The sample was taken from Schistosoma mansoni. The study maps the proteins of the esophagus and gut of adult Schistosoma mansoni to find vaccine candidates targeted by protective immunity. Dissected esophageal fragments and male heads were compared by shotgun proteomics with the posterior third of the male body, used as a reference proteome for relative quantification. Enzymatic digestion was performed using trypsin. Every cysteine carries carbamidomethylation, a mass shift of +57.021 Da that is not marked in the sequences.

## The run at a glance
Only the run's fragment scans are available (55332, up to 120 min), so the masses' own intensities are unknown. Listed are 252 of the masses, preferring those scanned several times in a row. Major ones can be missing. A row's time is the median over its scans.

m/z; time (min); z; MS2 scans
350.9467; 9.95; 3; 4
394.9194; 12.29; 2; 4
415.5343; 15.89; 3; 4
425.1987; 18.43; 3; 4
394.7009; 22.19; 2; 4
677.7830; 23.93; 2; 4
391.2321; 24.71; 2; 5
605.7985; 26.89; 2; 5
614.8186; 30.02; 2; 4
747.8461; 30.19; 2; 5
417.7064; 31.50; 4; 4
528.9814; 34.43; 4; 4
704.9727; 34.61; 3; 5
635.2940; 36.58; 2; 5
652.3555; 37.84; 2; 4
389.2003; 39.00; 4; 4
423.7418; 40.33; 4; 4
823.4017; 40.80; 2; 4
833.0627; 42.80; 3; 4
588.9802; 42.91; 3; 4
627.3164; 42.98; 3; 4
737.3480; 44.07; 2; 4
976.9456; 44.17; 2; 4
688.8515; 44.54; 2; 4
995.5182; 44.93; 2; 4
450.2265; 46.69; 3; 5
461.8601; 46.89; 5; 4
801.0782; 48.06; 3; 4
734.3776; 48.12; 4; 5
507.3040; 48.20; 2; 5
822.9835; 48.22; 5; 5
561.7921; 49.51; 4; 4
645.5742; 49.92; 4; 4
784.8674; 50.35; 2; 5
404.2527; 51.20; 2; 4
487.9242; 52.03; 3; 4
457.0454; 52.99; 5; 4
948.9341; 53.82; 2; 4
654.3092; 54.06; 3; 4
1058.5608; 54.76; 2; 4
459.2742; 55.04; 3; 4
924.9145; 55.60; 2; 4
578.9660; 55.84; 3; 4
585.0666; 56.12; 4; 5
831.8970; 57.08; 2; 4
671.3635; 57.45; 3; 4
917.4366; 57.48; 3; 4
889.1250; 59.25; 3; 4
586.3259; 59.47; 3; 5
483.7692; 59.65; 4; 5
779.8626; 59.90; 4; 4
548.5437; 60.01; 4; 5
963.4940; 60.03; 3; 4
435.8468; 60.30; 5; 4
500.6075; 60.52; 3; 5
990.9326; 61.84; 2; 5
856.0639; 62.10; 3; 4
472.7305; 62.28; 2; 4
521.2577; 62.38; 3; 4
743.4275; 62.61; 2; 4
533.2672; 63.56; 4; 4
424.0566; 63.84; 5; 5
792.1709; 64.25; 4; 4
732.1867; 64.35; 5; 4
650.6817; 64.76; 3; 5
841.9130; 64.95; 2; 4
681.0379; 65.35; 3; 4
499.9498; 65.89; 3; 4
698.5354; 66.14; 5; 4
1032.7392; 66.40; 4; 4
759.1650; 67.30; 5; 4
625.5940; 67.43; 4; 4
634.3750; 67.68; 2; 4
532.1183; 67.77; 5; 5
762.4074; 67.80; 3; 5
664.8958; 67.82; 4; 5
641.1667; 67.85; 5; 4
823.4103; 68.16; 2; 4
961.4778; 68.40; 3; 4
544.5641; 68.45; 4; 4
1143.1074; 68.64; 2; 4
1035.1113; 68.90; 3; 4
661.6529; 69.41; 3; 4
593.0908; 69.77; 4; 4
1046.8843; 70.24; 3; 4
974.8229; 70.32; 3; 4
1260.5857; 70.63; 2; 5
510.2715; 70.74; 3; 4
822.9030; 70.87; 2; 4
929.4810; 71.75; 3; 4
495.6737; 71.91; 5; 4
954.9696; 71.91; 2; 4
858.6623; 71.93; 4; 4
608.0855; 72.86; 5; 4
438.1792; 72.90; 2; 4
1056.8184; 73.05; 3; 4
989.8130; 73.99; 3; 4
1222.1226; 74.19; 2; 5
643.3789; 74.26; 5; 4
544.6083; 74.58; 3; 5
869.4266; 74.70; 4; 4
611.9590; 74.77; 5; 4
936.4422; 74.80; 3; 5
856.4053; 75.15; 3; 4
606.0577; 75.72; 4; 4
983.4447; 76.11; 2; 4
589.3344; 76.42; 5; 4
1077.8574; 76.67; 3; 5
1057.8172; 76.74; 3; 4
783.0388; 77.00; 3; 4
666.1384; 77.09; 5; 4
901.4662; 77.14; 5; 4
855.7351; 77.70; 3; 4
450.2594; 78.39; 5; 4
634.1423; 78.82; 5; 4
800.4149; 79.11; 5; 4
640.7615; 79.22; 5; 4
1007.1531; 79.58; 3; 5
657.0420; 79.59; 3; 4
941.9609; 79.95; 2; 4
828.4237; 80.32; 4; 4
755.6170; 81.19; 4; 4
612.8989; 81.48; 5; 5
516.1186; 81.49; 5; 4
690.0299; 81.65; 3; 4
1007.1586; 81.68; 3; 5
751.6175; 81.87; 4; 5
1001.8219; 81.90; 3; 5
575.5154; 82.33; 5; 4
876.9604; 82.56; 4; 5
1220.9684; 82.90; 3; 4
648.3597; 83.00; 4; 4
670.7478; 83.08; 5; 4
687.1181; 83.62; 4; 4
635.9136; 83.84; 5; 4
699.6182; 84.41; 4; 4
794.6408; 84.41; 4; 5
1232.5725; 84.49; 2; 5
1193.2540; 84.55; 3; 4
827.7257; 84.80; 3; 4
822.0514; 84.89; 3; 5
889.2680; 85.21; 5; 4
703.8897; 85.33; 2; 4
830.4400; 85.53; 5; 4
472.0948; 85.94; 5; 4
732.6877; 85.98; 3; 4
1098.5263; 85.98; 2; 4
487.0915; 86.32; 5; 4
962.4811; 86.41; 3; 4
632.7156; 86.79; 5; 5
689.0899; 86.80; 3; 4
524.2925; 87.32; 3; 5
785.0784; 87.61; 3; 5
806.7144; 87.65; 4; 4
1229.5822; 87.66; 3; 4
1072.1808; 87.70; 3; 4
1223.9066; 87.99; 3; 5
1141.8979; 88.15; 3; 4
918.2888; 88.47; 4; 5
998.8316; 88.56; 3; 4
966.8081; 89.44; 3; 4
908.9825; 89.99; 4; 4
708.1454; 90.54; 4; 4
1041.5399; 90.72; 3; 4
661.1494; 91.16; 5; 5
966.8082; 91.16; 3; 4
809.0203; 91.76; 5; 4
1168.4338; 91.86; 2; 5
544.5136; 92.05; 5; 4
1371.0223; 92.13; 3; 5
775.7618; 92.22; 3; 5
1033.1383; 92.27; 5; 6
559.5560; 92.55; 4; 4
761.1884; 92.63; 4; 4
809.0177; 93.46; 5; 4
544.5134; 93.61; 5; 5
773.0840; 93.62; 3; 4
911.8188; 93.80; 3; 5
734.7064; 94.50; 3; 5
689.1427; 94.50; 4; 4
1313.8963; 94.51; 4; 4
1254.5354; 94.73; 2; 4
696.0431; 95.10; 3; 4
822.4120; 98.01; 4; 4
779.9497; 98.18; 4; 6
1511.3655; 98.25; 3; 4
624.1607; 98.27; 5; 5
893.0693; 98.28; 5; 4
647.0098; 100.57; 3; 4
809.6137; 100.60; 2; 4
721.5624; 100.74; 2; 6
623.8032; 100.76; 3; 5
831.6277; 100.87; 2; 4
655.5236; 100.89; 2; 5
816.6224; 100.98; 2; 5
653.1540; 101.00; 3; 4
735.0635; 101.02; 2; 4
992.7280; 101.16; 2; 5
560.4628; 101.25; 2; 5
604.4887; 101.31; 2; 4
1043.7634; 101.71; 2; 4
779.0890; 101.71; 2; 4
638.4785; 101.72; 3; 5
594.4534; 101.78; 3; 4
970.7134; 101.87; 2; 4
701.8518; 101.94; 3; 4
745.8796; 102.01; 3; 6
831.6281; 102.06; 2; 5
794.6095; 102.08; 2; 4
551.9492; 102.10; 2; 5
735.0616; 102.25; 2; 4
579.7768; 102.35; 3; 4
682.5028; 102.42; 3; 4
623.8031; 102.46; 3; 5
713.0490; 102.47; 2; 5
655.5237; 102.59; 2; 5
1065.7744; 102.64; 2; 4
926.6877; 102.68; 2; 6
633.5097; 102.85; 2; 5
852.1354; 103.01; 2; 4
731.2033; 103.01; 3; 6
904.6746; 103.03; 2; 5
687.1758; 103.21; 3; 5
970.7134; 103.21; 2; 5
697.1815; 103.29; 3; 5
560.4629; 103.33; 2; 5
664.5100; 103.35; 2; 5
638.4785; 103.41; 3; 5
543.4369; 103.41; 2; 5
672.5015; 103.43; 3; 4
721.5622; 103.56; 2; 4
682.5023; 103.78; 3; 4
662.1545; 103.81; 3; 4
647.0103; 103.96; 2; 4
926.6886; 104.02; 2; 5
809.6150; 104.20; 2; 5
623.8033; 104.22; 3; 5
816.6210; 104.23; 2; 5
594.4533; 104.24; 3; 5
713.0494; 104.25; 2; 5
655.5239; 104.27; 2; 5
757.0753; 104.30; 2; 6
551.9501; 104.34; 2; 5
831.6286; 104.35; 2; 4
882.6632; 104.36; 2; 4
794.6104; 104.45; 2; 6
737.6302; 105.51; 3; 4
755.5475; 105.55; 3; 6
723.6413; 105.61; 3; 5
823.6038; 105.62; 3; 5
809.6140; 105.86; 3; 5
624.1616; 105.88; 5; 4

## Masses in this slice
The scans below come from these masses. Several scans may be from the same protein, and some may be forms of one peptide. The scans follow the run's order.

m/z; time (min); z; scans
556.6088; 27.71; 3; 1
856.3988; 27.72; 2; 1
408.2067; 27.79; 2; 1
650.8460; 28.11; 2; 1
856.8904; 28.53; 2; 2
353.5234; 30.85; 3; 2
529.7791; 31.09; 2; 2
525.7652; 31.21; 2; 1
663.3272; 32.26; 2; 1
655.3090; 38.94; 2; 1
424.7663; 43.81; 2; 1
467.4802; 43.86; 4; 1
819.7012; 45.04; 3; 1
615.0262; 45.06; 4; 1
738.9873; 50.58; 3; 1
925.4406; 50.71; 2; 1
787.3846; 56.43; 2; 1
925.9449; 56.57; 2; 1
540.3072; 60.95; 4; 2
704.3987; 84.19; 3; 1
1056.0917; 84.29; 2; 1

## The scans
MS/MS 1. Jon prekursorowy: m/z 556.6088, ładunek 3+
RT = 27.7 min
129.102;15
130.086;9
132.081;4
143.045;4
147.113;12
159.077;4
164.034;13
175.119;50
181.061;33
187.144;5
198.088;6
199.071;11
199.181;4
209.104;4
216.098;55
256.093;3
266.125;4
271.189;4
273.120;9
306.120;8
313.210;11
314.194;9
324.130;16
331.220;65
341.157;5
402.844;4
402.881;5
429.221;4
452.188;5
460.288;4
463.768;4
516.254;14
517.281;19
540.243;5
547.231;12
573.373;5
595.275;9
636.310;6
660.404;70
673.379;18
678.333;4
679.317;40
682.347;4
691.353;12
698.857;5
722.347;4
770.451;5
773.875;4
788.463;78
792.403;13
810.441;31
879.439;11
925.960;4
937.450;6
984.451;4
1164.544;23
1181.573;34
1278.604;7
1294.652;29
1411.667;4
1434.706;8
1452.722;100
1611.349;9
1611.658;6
Annotated peaks: 159.077: internal-GT | 175.119: y1 | 198.088: b2-H2O | 199.071: b2-NH3 | 216.098: b2 | 256.093: b3-NH3 | 273.120: b3 | 313.210: y2-H2O | 314.194: y2-NH3 | 331.220: y2 | 429.221: y3-NH3 | 516.254: y4-NH3 | 678.333: y5-H2O | 679.317: y5-NH3 | 792.403: y6-NH3 | 879.439: y7-NH3 | 1164.544: y10-NH3 | 1181.573: y10 | 1294.652: y11 | 1434.706: y13-H2O | 1452.722: y13
Candidates:
1) SQGTLGNNSIYSDRR, probability 90%
Apparently also in the isolation window: DWHRPCLK [z=2] - 147.113: y1 | 517.281: y4 | 595.275: b4 | 673.379: y5 | 810.441: y6

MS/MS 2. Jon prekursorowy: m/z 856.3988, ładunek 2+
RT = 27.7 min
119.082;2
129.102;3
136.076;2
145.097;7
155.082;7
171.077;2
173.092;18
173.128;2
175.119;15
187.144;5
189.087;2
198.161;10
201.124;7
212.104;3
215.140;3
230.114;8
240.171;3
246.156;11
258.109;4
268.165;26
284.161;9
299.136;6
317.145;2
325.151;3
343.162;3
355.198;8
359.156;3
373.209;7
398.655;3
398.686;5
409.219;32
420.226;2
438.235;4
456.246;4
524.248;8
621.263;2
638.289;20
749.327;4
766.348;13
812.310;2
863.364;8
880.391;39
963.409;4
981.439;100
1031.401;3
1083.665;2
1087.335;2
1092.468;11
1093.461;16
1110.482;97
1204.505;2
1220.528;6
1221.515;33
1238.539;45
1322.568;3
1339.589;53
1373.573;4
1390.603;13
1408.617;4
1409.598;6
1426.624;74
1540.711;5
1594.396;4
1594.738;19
Annotated peaks: 136.076: Imm-Y | 145.097: a2 | 155.082: b2-H2O | 171.077: internal-ST-H2O | 173.092: b2 | 173.128: internal-IS-CO | 175.119: y1 | 187.144: internal-TI-CO | 189.087: internal-ST | 201.124: internal-IS | 212.104: internal-TQ-H2O | 215.140: internal-TI | 230.114: internal-TQ | 246.156: y2 | 258.109: internal-QE | 268.165: b3-H2O | 299.136: internal-STQ-H2O | 317.145: internal-STQ | 355.198: b4-H2O | 359.156: internal-TQE | 373.209: b4 | 409.219: y3 | 456.246: b5-H2O | 524.248: y4 | 621.263: y5-NH3 | 638.289: y5 | 749.327: y6-NH3 | 766.348: y6 | 863.364: y7-NH3 | 880.391: y7 | 981.439: y8 | 1092.468: y9-H2O | 1093.461: y9-NH3 | 1110.482: y9 | 1220.528: y10-H2O | 1221.515: y10-NH3 | 1238.539: y10 | 1322.568: y11-NH3 | 1339.589: y11 | 1408.617: y12-H2O | 1409.598: y12-NH3 | 1426.624: y12
Candidates:
1) ATISTQETNQNDYAR, probability 99%

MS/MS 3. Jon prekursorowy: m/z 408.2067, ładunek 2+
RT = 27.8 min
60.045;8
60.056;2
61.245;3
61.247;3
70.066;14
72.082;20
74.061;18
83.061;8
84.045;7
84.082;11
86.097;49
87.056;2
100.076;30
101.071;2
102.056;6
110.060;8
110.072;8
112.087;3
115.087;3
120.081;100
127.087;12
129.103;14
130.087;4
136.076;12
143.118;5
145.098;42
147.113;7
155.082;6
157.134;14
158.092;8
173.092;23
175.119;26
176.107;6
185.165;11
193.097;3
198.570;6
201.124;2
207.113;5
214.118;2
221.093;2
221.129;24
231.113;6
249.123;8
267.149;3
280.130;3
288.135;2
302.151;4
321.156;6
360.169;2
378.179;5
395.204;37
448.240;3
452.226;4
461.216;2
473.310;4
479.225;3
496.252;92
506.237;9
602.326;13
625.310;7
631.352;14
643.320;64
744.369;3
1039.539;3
Annotated peaks: 74.061: Imm-T | 112.087: Imm-R-NH3 | 120.081: Imm-F | 136.076: Imm-Y | 145.098: a2 | 155.082: b2-H2O | 158.092: y1-NH3 | 173.092: b2 | 175.119: y1 | 193.097: internal-GY-CO | 221.093: internal-GY | 221.129: internal-TF-CO | 231.113: internal-TF-H2O | 249.123: internal-TF | 302.151: b3-H2O | 321.156: y2-NH3 | 378.179: y3-NH3 | 395.204: y3 | 479.225: y4-NH3 | 496.252: y4 | 625.310: y5-H2O | 643.320: y5 | 744.369: y6
Candidates:
1) ATFTGYR, probability 99%

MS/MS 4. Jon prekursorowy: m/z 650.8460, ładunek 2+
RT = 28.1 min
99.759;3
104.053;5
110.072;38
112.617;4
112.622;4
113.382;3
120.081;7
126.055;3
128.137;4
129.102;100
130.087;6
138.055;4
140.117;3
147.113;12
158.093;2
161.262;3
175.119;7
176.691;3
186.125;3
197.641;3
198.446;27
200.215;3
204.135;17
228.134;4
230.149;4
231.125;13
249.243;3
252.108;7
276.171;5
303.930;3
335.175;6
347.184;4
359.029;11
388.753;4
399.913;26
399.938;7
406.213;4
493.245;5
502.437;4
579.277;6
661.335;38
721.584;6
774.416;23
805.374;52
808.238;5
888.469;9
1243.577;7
Annotated peaks: 104.053: Imm-M | 110.072: Imm-H | 120.081: Imm-F | 129.102: y1-H2O | 130.087: y1-NH3 | 147.113: y1 | 186.125: y2-H2O | 204.135: y2 | 276.171: b2 | 335.175: y3 | 406.213: y4 | 493.245: y5 | 661.335: y7 | 774.416: y8 | 888.469: y9
Candidates:
1) FKHNLPASAMGK, probability 99%

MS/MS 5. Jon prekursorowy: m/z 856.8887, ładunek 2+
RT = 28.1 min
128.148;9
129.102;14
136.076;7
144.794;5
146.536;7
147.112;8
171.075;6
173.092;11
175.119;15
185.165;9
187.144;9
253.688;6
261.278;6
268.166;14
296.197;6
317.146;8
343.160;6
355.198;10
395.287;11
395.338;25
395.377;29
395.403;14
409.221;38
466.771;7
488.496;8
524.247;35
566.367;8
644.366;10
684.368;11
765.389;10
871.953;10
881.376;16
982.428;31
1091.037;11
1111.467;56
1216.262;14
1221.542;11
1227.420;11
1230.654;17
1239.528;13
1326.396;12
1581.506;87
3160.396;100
Compared with scan 2, the neutral mass is about 0.98 Da heavier. Shared peaks include that scan's b2, y1, y3 and y4. Moved by the same mass: that scan's y7 to 881.376, y8 to 982.428, y9 to 1111.467, y10 to 1239.528.
Annotated peaks: 136.076: Imm-Y | 173.092: b2 | 175.119: y1 | 268.166: b3-H2O | 317.146: internal-STQ | 355.198: b4-H2O | 409.221: y3 | 524.247: y4 | 881.376: y7 | 982.428: y8 | 1111.467: y9 | 1239.528: y10
Candidates:
1) ATISTQETNQN[+0.9840]DYAR, probability 70%
2) ATISTQETN[+0.9840]QNDYAR, probability 20%
3) ATISTQETNQ[+0.9840]NDYAR, probability 5%

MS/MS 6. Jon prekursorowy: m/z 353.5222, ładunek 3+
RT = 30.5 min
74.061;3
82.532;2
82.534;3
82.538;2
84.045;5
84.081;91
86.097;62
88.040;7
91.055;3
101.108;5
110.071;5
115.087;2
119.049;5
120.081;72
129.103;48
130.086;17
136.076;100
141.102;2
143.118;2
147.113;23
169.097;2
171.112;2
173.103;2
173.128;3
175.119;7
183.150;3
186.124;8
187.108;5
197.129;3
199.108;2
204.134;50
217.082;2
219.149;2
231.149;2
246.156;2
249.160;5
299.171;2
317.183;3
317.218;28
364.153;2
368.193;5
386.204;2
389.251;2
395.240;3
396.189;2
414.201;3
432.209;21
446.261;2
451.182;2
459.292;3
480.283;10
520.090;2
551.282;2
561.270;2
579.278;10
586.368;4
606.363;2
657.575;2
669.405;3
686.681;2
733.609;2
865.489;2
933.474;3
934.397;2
Annotated peaks: 74.061: y1++ | 84.081: Imm-K-NH3 | 86.097: Imm-L/I | 88.040: Imm-D | 101.108: a1 | 120.081: Imm-F | 129.103: y1-H2O | 130.086: y1-NH3 | 136.076: Imm-Y | 143.118: internal-LG-CO | 147.113: y1 | 171.112: internal-LG | 186.124: y2-H2O | 187.108: y2-NH3 | 199.108: b2-NH3 | 204.134: y2 | 217.082: internal-TD | 299.171: b3-H2O | 317.183: b3 | 317.218: y3 | 364.153: internal-TDF | 414.201: b4-H2O | 432.209: b4 | 451.182: internal-STDF | 480.283: y4 | 551.282: a5 | 561.270: b5-H2O | 579.278: b5
Candidates:
1) KSTDFYLGK, probability 99%

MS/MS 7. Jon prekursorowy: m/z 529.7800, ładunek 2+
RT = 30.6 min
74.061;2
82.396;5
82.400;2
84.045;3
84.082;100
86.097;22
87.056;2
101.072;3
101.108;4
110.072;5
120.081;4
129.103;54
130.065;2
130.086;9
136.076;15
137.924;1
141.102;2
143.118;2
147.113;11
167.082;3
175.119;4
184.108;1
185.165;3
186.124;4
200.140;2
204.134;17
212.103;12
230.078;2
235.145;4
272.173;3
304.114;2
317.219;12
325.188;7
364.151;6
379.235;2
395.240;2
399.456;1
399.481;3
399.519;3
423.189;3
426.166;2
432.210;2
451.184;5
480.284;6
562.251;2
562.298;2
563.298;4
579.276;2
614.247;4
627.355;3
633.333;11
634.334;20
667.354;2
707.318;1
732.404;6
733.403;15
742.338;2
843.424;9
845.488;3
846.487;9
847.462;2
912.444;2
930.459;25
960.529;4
The same neutral mass as scan 6, at another charge and at about the same time. Recurring here: that scan's b4, b5, y1, y2, y3 and y4.
Annotated peaks: 74.061: Imm-T | 84.082: Imm-K-NH3 | 86.097: Imm-L/I | 101.108: a1 | 120.081: Imm-F | 129.103: y1-H2O | 130.086: y1-NH3 | 136.076: Imm-Y | 147.113: y1 | 186.124: y2-H2O | 204.134: y2 | 304.114: internal-STD | 317.219: y3 | 364.151: internal-TDF | 426.166: internal-DFY | 432.210: b4 | 451.184: internal-STDF | 480.284: y4 | 562.251: b5-NH3 | 579.276: b5 | 627.355: y5 | 742.338: b6 | 843.424: y7 | 912.444: b8 | 930.459: y8
Candidates:
1) KSTDFYLGK, probability 99%

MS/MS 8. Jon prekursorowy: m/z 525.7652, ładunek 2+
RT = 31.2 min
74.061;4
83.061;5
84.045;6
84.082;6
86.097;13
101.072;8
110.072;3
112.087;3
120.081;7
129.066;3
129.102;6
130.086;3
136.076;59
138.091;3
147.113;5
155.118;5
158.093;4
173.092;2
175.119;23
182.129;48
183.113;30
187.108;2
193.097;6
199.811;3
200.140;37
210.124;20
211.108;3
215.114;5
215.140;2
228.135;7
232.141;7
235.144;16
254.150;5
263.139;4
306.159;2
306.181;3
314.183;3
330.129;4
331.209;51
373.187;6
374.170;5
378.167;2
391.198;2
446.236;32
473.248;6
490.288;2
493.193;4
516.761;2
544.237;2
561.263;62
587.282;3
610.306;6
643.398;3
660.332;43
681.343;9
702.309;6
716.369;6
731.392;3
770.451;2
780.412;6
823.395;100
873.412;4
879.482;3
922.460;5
Annotated peaks: 84.045: Imm-Q-NH3 | 101.072: a1 | 112.087: Imm-R-NH3 | 136.076: Imm-Y | 158.093: y1-NH3 | 175.119: y1 | 200.140: a2 | 210.124: b2-H2O | 211.108: b2-NH3 | 215.114: y2-NH3 | 228.135: b2 | 232.141: y2 | 235.144: internal-VY-CO | 263.139: internal-VY | 314.183: y3-NH3 | 330.129: internal-VDD | 331.209: y3 | 373.187: b3-H2O | 374.170: b3-NH3 | 378.167: internal-YVD | 391.198: b3 | 446.236: y4 | 493.193: internal-YVDD | 516.761: parent-H2O++ | 544.237: y5-NH3 | 561.263: y5 | 587.282: b5-H2O | 660.332: y6 | 702.309: b6-H2O | 823.395: y7 | 922.460: y8
Candidates:
1) QVYVDDVGR, probability 99%

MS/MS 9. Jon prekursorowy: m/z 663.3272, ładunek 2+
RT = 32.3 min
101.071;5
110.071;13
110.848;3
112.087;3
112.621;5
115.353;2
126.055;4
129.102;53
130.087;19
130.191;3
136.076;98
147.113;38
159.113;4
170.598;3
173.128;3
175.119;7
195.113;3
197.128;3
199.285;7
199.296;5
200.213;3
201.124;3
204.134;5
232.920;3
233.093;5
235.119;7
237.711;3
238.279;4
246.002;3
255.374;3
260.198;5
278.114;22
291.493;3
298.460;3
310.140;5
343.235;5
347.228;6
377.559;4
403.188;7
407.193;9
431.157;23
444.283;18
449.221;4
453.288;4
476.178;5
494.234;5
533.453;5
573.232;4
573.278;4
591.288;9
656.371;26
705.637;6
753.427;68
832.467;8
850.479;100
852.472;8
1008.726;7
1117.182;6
Annotated peaks: 101.071: Imm-Q | 110.071: Imm-H | 129.102: y1-H2O | 130.087: y1-NH3 | 136.076: Imm-Y | 147.113: y1 | 173.128: internal-SI-CO | 195.113: internal-PP | 201.124: internal-SI | 235.119: internal-PH | 260.198: y2 | 278.114: internal-YN | 347.228: y3 | 476.178: b4 | 494.234: internal-PHTAS | 573.232: b5 | 591.288: internal-PPHTAS | 656.371: y6 | 753.427: y7 | 832.467: y8-H2O | 850.479: y8
Candidates:
1) [-17.0265]-QSYNPPHTASIK, probability 99%

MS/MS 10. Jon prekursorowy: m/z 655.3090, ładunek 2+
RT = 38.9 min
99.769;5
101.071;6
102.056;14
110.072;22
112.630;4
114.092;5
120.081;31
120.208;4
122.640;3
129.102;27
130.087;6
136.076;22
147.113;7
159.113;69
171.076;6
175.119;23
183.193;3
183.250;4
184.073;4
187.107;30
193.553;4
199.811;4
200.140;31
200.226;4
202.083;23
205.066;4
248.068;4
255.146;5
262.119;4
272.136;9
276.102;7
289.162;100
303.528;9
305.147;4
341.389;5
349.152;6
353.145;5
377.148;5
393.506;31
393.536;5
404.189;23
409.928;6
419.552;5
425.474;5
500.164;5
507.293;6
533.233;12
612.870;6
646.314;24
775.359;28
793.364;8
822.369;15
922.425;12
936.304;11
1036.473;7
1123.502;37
Annotated peaks: 102.056: Imm-E | 120.081: Imm-F | 159.113: a2 | 175.119: y1 | 184.073: internal-SN-H2O | 187.107: b2 | 202.083: internal-SN | 262.119: internal-NF | 272.136: y2-NH3 | 289.162: y2 | 349.152: internal-SNF | 404.189: y3 | 533.233: y4 | 646.314: y5 | 775.359: y6 | 922.425: y7 | 1036.473: y8 | 1123.502: y9
Candidates:
1) SVSNFEIEN[+0.9840]NR, probability 99%

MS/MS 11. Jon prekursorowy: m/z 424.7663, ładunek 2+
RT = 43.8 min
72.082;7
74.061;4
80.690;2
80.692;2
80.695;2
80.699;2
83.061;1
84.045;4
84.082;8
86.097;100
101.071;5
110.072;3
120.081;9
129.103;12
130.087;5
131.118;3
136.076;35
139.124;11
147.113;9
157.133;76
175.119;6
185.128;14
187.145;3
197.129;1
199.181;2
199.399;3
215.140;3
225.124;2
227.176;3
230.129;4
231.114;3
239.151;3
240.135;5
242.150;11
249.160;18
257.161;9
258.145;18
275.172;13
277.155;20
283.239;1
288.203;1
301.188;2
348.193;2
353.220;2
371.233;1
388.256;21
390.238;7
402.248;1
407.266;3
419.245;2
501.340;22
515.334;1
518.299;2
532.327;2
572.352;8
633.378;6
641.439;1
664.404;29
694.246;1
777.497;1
Annotated peaks: 84.045: Imm-Q-NH3 | 84.082: Imm-K-NH3 | 86.097: Imm-L/I | 101.071: Imm-Q | 129.103: y1-H2O | 130.087: y1-NH3 | 136.076: Imm-Y | 147.113: y1 | 157.133: a2 | 185.128: b2 | 199.181: internal-LL-CO | 227.176: internal-LL | 242.150: internal-LQ | 249.160: internal-LY-CO | 257.161: y2-H2O | 258.145: y2-NH3 | 275.172: y2 | 277.155: internal-LY | 348.193: b3 | 371.233: y3-NH3 | 388.256: y3 | 390.238: internal-LYL | 501.340: y4 | 518.299: internal-YLLQ | 664.404: y5
Candidates:
1) ALYLLQK, probability 99%

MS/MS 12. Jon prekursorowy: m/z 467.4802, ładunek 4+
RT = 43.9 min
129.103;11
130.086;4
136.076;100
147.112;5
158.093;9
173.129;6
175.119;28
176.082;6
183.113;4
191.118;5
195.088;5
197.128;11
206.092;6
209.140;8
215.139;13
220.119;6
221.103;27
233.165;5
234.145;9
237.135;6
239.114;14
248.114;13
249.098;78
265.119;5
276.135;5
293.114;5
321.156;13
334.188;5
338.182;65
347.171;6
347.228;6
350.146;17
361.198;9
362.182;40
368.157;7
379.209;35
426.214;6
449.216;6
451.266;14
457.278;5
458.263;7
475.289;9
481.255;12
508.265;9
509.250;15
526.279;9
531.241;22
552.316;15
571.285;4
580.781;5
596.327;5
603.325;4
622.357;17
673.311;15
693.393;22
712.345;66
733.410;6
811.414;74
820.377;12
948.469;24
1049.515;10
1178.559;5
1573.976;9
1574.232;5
Annotated peaks: 136.076: Imm-Y | 158.093: y1-NH3 | 175.119: y1 | 197.128: internal-TI-H2O | 209.140: internal-HV-CO | 215.139: internal-TI | 221.103: internal-TH-H2O | 237.135: internal-HV | 239.114: internal-TH | 248.114: b2-H2O | 249.098: b2-NH3 | 265.119: internal-YE-CO | 293.114: internal-YE | 321.156: y2-NH3 | 338.182: y2 | 350.146: internal-ETH-H2O | 361.198: b3-H2O | 362.182: b3-NH3 | 368.157: internal-ETH | 379.209: b3 | 451.266: y3 | 508.265: b4-H2O | 509.250: b4-NH3 | 526.279: b4 | 552.316: y4 | 580.781: y9-H2O++ | 712.345: y5 | 811.414: y6 | 948.469: y7 | 1049.515: y8 | 1178.559: y9
Candidates:
1) QHLFYETHVCTIYR, probability 99%

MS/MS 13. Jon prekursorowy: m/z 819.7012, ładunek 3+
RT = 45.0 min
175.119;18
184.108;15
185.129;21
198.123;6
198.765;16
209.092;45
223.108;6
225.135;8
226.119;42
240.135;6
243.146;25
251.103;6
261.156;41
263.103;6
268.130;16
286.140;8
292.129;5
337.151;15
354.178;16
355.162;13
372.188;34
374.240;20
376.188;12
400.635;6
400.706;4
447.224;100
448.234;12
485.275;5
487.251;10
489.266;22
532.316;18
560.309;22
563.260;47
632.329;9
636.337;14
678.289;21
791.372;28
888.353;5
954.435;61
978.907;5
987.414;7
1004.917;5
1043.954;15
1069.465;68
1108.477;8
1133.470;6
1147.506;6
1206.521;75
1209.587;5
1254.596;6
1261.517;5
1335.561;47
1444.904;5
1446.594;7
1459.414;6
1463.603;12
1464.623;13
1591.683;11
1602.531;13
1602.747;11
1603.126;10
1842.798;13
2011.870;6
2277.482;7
Annotated peaks: 175.119: y1 | 223.108: internal-SY-CO | 225.135: b2-H2O | 226.119: b2-NH3 | 243.146: b2 | 251.103: internal-SY | 292.129: internal-YQ | 354.178: b3-H2O | 355.162: b3-NH3 | 372.188: b3 | 448.234: y3 | 485.275: b4 | 563.260: y4 | 678.289: y5 | 791.372: y6 | 954.435: y7 | 1069.465: y8 | 1133.470: b18-NH3++ | 1206.521: y9 | 1335.561: y10 | 1446.594: y11-NH3 | 1591.683: y12
Candidates:
1) NKEIMSYQQEHDYIDDCLR, probability 99%

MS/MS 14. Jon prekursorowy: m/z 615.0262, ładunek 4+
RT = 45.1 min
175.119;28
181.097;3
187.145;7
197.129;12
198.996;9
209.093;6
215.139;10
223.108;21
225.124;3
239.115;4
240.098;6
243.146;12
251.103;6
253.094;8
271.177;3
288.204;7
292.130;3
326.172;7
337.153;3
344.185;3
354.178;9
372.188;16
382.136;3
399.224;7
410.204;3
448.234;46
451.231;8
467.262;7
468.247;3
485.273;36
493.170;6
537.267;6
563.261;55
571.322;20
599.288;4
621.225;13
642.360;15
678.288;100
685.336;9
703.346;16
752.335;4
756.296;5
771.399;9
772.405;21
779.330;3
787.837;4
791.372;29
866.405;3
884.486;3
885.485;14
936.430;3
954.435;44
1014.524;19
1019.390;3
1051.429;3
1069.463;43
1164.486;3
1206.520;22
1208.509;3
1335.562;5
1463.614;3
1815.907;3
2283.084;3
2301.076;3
The same neutral mass as scan 13, at another charge and at about the same time. Recurring here: that scan's y3, y4, y5, y6, y7, y8, y9 and y10.
Annotated peaks: 175.119: y1 | 223.108: internal-SY-CO | 243.146: b2 | 251.103: internal-SY | 253.094: internal-HD | 271.177: y2-NH3 | 288.204: y2 | 292.130: internal-YQ | 354.178: b3-H2O | 372.188: b3 | 382.136: internal-EHD | 448.234: y3 | 467.262: b4-H2O | 468.247: b4-NH3 | 485.273: b4 | 563.261: y4 | 599.288: b5-NH3 | 678.288: y5 | 685.336: b6-H2O | 703.346: b6 | 752.335: b12++ | 787.837: y12-NH3++ | 791.372: y6 | 866.405: b7 | 936.430: y7-H2O | 954.435: y7 | 1069.463: y8 | 1206.520: y9 | 1335.562: y10 | 1463.614: y11
Candidates:
1) NKEIMSYQQEHDYIDDCLR, probability 99%
Apparently also in the isolation window: LTELEAPLADR [z=2] - 215.139: b2 | 571.322: y5 | 642.360: y6 | 771.399: y7 | 884.486: y8

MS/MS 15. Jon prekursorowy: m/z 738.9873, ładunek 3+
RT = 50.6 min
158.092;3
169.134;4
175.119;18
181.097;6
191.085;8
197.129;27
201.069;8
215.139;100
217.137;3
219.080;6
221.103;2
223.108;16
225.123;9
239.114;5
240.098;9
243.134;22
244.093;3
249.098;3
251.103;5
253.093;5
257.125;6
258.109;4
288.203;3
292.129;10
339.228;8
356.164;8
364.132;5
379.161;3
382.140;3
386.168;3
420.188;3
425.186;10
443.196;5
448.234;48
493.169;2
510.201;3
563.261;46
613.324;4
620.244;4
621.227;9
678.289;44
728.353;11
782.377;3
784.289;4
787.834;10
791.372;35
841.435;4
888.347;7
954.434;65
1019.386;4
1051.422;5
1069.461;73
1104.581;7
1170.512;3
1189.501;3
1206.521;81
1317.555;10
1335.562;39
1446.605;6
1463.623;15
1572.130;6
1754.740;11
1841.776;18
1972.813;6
Compared with scan 14, the neutral mass is about 242.14 Da lighter. Shared peaks include scan 14's y4, y5, y6, y7, y8, y9, y10 and y11. Moved by the same mass: scan 14's b4 to 243.134 (b2 here).
Annotated peaks: 158.092: y1-NH3 | 175.119: y1 | 191.085: internal-MS-CO | 201.069: internal-MS-H2O | 215.139: a2 | 219.080: internal-MS | 223.108: internal-SY-CO | 225.123: b2-H2O | 240.098: internal-QE-H2O | 243.134: b2 | 251.103: internal-SY | 253.093: internal-HD | 257.125: internal-QQ | 258.109: internal-QE | 288.203: y2 | 292.129: internal-YQ | 356.164: b3-H2O | 379.161: internal-SYQ | 386.168: internal-QQE | 420.188: internal-YQQ | 443.196: b4-H2O | 448.234: y3 | 510.201: internal-MSYQ | 563.261: y4 | 678.289: y5 | 787.834: y12-NH3++ | 791.372: y6 | 954.434: y7 | 1069.461: y8 | 1189.501: y9-NH3 | 1206.521: y9 | 1317.555: y10-H2O | 1335.562: y10 | 1446.605: y11-NH3 | 1463.623: y11 | 1754.740: y13 | 1841.776: y14 | 1972.813: y15
Candidates:
1) EIMSYQQEHDYIDDCLR, probability 99%

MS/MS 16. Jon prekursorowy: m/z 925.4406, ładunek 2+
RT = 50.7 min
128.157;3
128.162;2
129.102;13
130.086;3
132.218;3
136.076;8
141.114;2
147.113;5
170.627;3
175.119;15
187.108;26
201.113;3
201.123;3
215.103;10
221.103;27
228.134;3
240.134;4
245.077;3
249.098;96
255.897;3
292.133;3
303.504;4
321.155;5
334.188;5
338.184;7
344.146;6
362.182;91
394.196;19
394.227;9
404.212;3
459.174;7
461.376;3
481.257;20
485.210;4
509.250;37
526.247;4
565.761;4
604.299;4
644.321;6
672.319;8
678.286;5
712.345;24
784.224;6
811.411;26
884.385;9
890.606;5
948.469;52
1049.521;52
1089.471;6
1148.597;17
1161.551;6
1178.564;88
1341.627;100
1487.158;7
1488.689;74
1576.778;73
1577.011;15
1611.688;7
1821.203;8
Relative to scan 12, this peptide measures about 17.03 Da lighter. The peaks in common include scan 12's y1, y2, y5, y6, y7, y8 and y9. Moved by the same mass: that scan's b3 to 362.182, b4 to 509.250.
Annotated peaks: 136.076: Imm-Y | 175.119: y1 | 221.103: a2 | 249.098: b2 | 321.155: y2-NH3 | 334.188: a3 | 338.184: y2 | 362.182: b3 | 481.257: a4 | 509.250: b4 | 644.321: a5 | 672.319: b5 | 712.345: y5 | 811.411: y6 | 948.469: y7 | 1049.521: y8 | 1178.564: y9 | 1341.627: y10 | 1488.689: y11
Candidates:
1) [-17.0265]-QHLFYETHVCTIYR, probability 99%
Apparently also in the isolation window: DVEDLESSLQKAEQEK [z=2] - 147.113: y1 | 215.103: b2 | 344.146: b3 | 404.212: y3 | 459.174: b4 | 604.299: y5

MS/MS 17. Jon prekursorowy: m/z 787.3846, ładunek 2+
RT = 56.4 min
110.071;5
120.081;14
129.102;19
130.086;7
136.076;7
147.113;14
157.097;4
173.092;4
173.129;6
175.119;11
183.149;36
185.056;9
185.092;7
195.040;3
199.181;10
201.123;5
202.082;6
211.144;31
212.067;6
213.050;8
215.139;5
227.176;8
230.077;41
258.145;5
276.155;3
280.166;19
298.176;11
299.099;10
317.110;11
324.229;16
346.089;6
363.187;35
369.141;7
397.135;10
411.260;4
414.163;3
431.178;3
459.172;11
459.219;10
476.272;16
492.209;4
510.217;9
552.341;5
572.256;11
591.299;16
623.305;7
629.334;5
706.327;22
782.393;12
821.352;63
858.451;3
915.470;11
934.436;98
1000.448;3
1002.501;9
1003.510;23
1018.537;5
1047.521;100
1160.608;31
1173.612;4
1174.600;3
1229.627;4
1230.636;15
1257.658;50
Annotated peaks: 129.102: y1-H2O | 130.086: y1-NH3 | 147.113: y1 | 157.097: internal-SP-CO | 173.129: internal-IS-CO | 183.149: internal-PL-CO | 185.092: internal-SP | 199.181: internal-LL-CO | 201.123: internal-IS | 202.082: a2 | 211.144: internal-PL | 212.067: b2-H2O | 213.050: b2-NH3 | 227.176: internal-LL | 230.077: b2 | 258.145: y2-H2O | 276.155: y2 | 280.166: internal-SPL-H2O | 298.176: internal-SPL | 299.099: b3-H2O | 317.110: b3 | 324.229: internal-PLL | 346.089: internal-DDD | 363.187: y3 | 397.135: b4-NH3 | 411.260: internal-SPLL | 414.163: b4 | 431.178: internal-DDIS | 459.172: internal-LDDD | 476.272: y4 | 510.217: b5-NH3 | 552.341: internal-PLLLD | 591.299: y5 | 623.305: b6-NH3 | 629.334: y11++ | 706.327: y6 | 821.352: y7 | 934.436: y8 | 1047.521: y9 | 1160.608: y10 | 1257.658: y11
Candidates:
1) DNSPLLLDDDISEK, probability 99%
Apparently also in the isolation window: TAGLGGLSGPEAALAMR [z=2] - 173.092: b2 | 175.119: y1 | 858.451: y8 | 915.470: y9 | 1002.501: y10 | 1229.627: y13

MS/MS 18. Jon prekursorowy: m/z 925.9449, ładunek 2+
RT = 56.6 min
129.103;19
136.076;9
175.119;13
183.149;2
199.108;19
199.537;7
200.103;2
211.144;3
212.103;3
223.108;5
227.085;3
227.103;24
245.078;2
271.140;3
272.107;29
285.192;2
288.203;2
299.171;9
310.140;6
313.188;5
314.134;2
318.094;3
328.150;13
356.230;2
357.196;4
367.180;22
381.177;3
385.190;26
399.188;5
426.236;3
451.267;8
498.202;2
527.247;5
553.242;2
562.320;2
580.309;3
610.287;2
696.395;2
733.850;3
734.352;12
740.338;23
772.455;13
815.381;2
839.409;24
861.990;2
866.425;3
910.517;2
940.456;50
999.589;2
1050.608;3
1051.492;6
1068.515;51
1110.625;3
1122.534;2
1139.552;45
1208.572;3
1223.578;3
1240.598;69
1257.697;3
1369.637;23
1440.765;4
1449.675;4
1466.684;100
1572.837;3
Annotated peaks: no ion series assigned
Candidates: unidentified

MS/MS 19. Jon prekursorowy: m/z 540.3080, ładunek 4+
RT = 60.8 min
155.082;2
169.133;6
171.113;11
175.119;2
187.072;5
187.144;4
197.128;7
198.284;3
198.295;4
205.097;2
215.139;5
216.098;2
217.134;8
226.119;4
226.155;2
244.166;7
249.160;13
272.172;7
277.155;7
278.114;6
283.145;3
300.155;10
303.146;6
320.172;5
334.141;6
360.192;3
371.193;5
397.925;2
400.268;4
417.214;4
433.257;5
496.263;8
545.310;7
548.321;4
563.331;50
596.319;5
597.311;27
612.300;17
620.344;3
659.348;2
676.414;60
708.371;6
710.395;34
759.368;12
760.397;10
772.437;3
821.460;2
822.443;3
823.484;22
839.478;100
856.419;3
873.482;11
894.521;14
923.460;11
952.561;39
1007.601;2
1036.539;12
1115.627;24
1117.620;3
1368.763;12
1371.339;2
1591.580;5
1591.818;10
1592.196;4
Annotated peaks: 155.082: internal-GP | 169.133: internal-PV-CO | 171.113: b2 | 187.144: internal-IT-CO | 197.128: internal-PV | 215.139: internal-IT | 216.098: internal-TN | 226.155: y2-H2O | 244.166: y2 | 249.160: internal-YL-CO | 277.155: internal-YL | 320.172: internal-YR | 360.192: internal-PVY | 400.268: y3 | 417.214: internal-YGPV | 433.257: internal-LYR | 563.331: y4 | 596.319: internal-YLYR | 676.414: y5 | 772.437: b7-H2O | 839.478: y6 | 952.561: y7 | 1115.627: y8 | 1368.763: y11
Candidates:
1) GLITNKYGPVYLYLYRPK, probability 99%
Apparently also in the isolation window: GGYFGELALLTSHPR [z=3] - 175.119: y1 | 272.172: y2 | 278.114: b3 | 496.263: y4 | 597.311: y5 | 710.395: y6 | 823.484: y7 | 894.521: y8 | 1007.601: y9

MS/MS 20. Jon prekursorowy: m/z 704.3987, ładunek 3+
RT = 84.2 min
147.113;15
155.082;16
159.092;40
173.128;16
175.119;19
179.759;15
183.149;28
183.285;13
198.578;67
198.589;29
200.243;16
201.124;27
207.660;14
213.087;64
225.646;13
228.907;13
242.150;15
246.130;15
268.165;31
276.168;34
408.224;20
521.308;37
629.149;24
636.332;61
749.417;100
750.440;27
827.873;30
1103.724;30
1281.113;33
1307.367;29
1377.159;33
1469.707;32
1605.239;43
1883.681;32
Annotated peaks: 147.113: y1 | 155.082: b2 | 268.165: b3 | 276.168: y2-H2O | 408.224: y3 | 521.308: y4 | 636.332: y5 | 749.417: y6
Candidates:
1) GPIVLQAAPDLSSLIDLNFK, probability 90%

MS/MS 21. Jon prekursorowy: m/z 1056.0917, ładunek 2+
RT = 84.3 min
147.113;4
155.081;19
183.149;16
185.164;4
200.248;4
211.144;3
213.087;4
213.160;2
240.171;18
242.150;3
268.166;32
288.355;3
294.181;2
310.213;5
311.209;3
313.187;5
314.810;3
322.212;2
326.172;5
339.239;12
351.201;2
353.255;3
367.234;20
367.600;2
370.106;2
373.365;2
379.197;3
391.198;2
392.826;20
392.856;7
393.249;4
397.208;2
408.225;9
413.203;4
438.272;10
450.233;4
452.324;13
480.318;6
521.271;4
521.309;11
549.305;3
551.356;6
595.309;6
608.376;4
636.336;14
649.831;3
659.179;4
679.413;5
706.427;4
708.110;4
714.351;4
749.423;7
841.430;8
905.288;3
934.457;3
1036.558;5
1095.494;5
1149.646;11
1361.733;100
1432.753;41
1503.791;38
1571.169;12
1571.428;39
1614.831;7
The same neutral mass as scan 20, at another charge and at about the same time. The peaks in common include that scan's b2, b3, y1, y3, y4, y5 and y6.
Annotated peaks: 147.113: y1 | 155.081: b2 | 183.149: internal-PI-CO | 185.164: internal-IV-CO | 211.144: internal-PI | 213.087: internal-PD | 213.160: internal-IV | 240.171: a3 | 242.150: internal-LQ | 268.166: b3 | 294.181: y2 | 310.213: internal-PIV | 313.187: internal-LQA | 326.172: internal-PDL | 339.239: a4 | 367.234: b4 | 391.198: y3-NH3 | 397.208: internal-APDL | 408.225: y3 | 413.203: internal-PDLS | 452.324: a5 | 480.318: b5 | 521.309: y4 | 551.356: internal-PIVLQ | 608.376: b6 | 636.336: y5 | 679.413: b7 | 749.423: y6 | 1036.558: y9 | 1149.646: y10 | 1361.733: y12 | 1432.753: y13 | 1503.791: y14 | 1614.831: y15-NH3
Candidates:
1) GPIVLQAAPDLSSLIDLNFK, probability 99%

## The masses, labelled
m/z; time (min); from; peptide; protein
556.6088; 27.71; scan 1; SQGTLGNNSIYSDRR; DUF3800 domain-containing protein (G4LX23)
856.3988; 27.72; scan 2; ATISTQETNQNDYAR; DUF3800 domain-containing protein (G4LX23)
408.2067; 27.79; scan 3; ATFTGYR; Large ribosomal subunit protein eL33 (G4LY60)
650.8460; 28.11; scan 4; FKHNLPASAMGK; Large ribosomal subunit protein eL33 (G4LY60)
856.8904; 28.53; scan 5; ATISTQETNQN[+0.9840]DYAR (site uncertain); DUF3800 domain-containing protein (G4LX23)
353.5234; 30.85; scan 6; KSTDFYLGK; Large ribosomal subunit protein eL33 (G4LY60)
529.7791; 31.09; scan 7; KSTDFYLGK; Large ribosomal subunit protein eL33 (G4LY60)
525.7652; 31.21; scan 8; QVYVDDVGR; DUF3800 domain-containing protein (G4LX23)
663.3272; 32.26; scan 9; [-17.0265]-QSYNPPHTASIK; DUF3800 domain-containing protein (G4LX23)
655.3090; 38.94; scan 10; SVSNFEIEN[+0.9840]NR; DUF3800 domain-containing protein (G4LX23)
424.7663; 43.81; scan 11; ALYLLQK; DUF3800 domain-containing protein (G4LX23)
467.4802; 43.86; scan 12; QHLFYETHVCTIYR; DUF3800 domain-containing protein (G4LX23)
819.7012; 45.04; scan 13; NKEIMSYQQEHDYIDDCLR; DUF3800 domain-containing protein (G4LX23)
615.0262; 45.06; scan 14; NKEIMSYQQEHDYIDDCLR; DUF3800 domain-containing protein (G4LX23)
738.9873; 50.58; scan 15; EIMSYQQEHDYIDDCLR; DUF3800 domain-containing protein (G4LX23)
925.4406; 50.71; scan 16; [-17.0265]-QHLFYETHVCTIYR; DUF3800 domain-containing protein (G4LX23)
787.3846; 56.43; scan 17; DNSPLLLDDDISEK; Translation initiation factor eIF2B subunit epsilon (G4LUC1)
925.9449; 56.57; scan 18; unknown; -
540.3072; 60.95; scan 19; GLITNKYGPVYLYLYRPK; DUF3800 domain-containing protein (G4LX23)
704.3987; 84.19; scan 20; GPIVLQAAPDLSSLIDLNFK; Translation initiation factor eIF2B subunit epsilon (G4LUC1)
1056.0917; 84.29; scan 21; GPIVLQAAPDLSSLIDLNFK; Translation initiation factor eIF2B subunit epsilon (G4LUC1)

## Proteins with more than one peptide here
- Scans 1, 2, 5, 8, 9, 10, 11, 12, 13, 14, 15, 16 and 19: 10 peptides of DUF3800 domain-containing protein (G4LX23). These scans cover residues 3-21, 27-40, 54-60, 164-172, 175-200, 219-230 and 250-282 of its 300 residues.
- Scans 3, 4, 6 and 7: 3 peptides of Large ribosomal subunit protein eL33 (G4LY60). These scans cover residues 26-32, 54-62 and 106-117 of its 128 residues.
- Scans 17, 20 and 21: 2 peptides of Translation initiation factor eIF2B subunit epsilon (G4LUC1). These scans cover residues 286-305 and 726-739 of its 765 residues.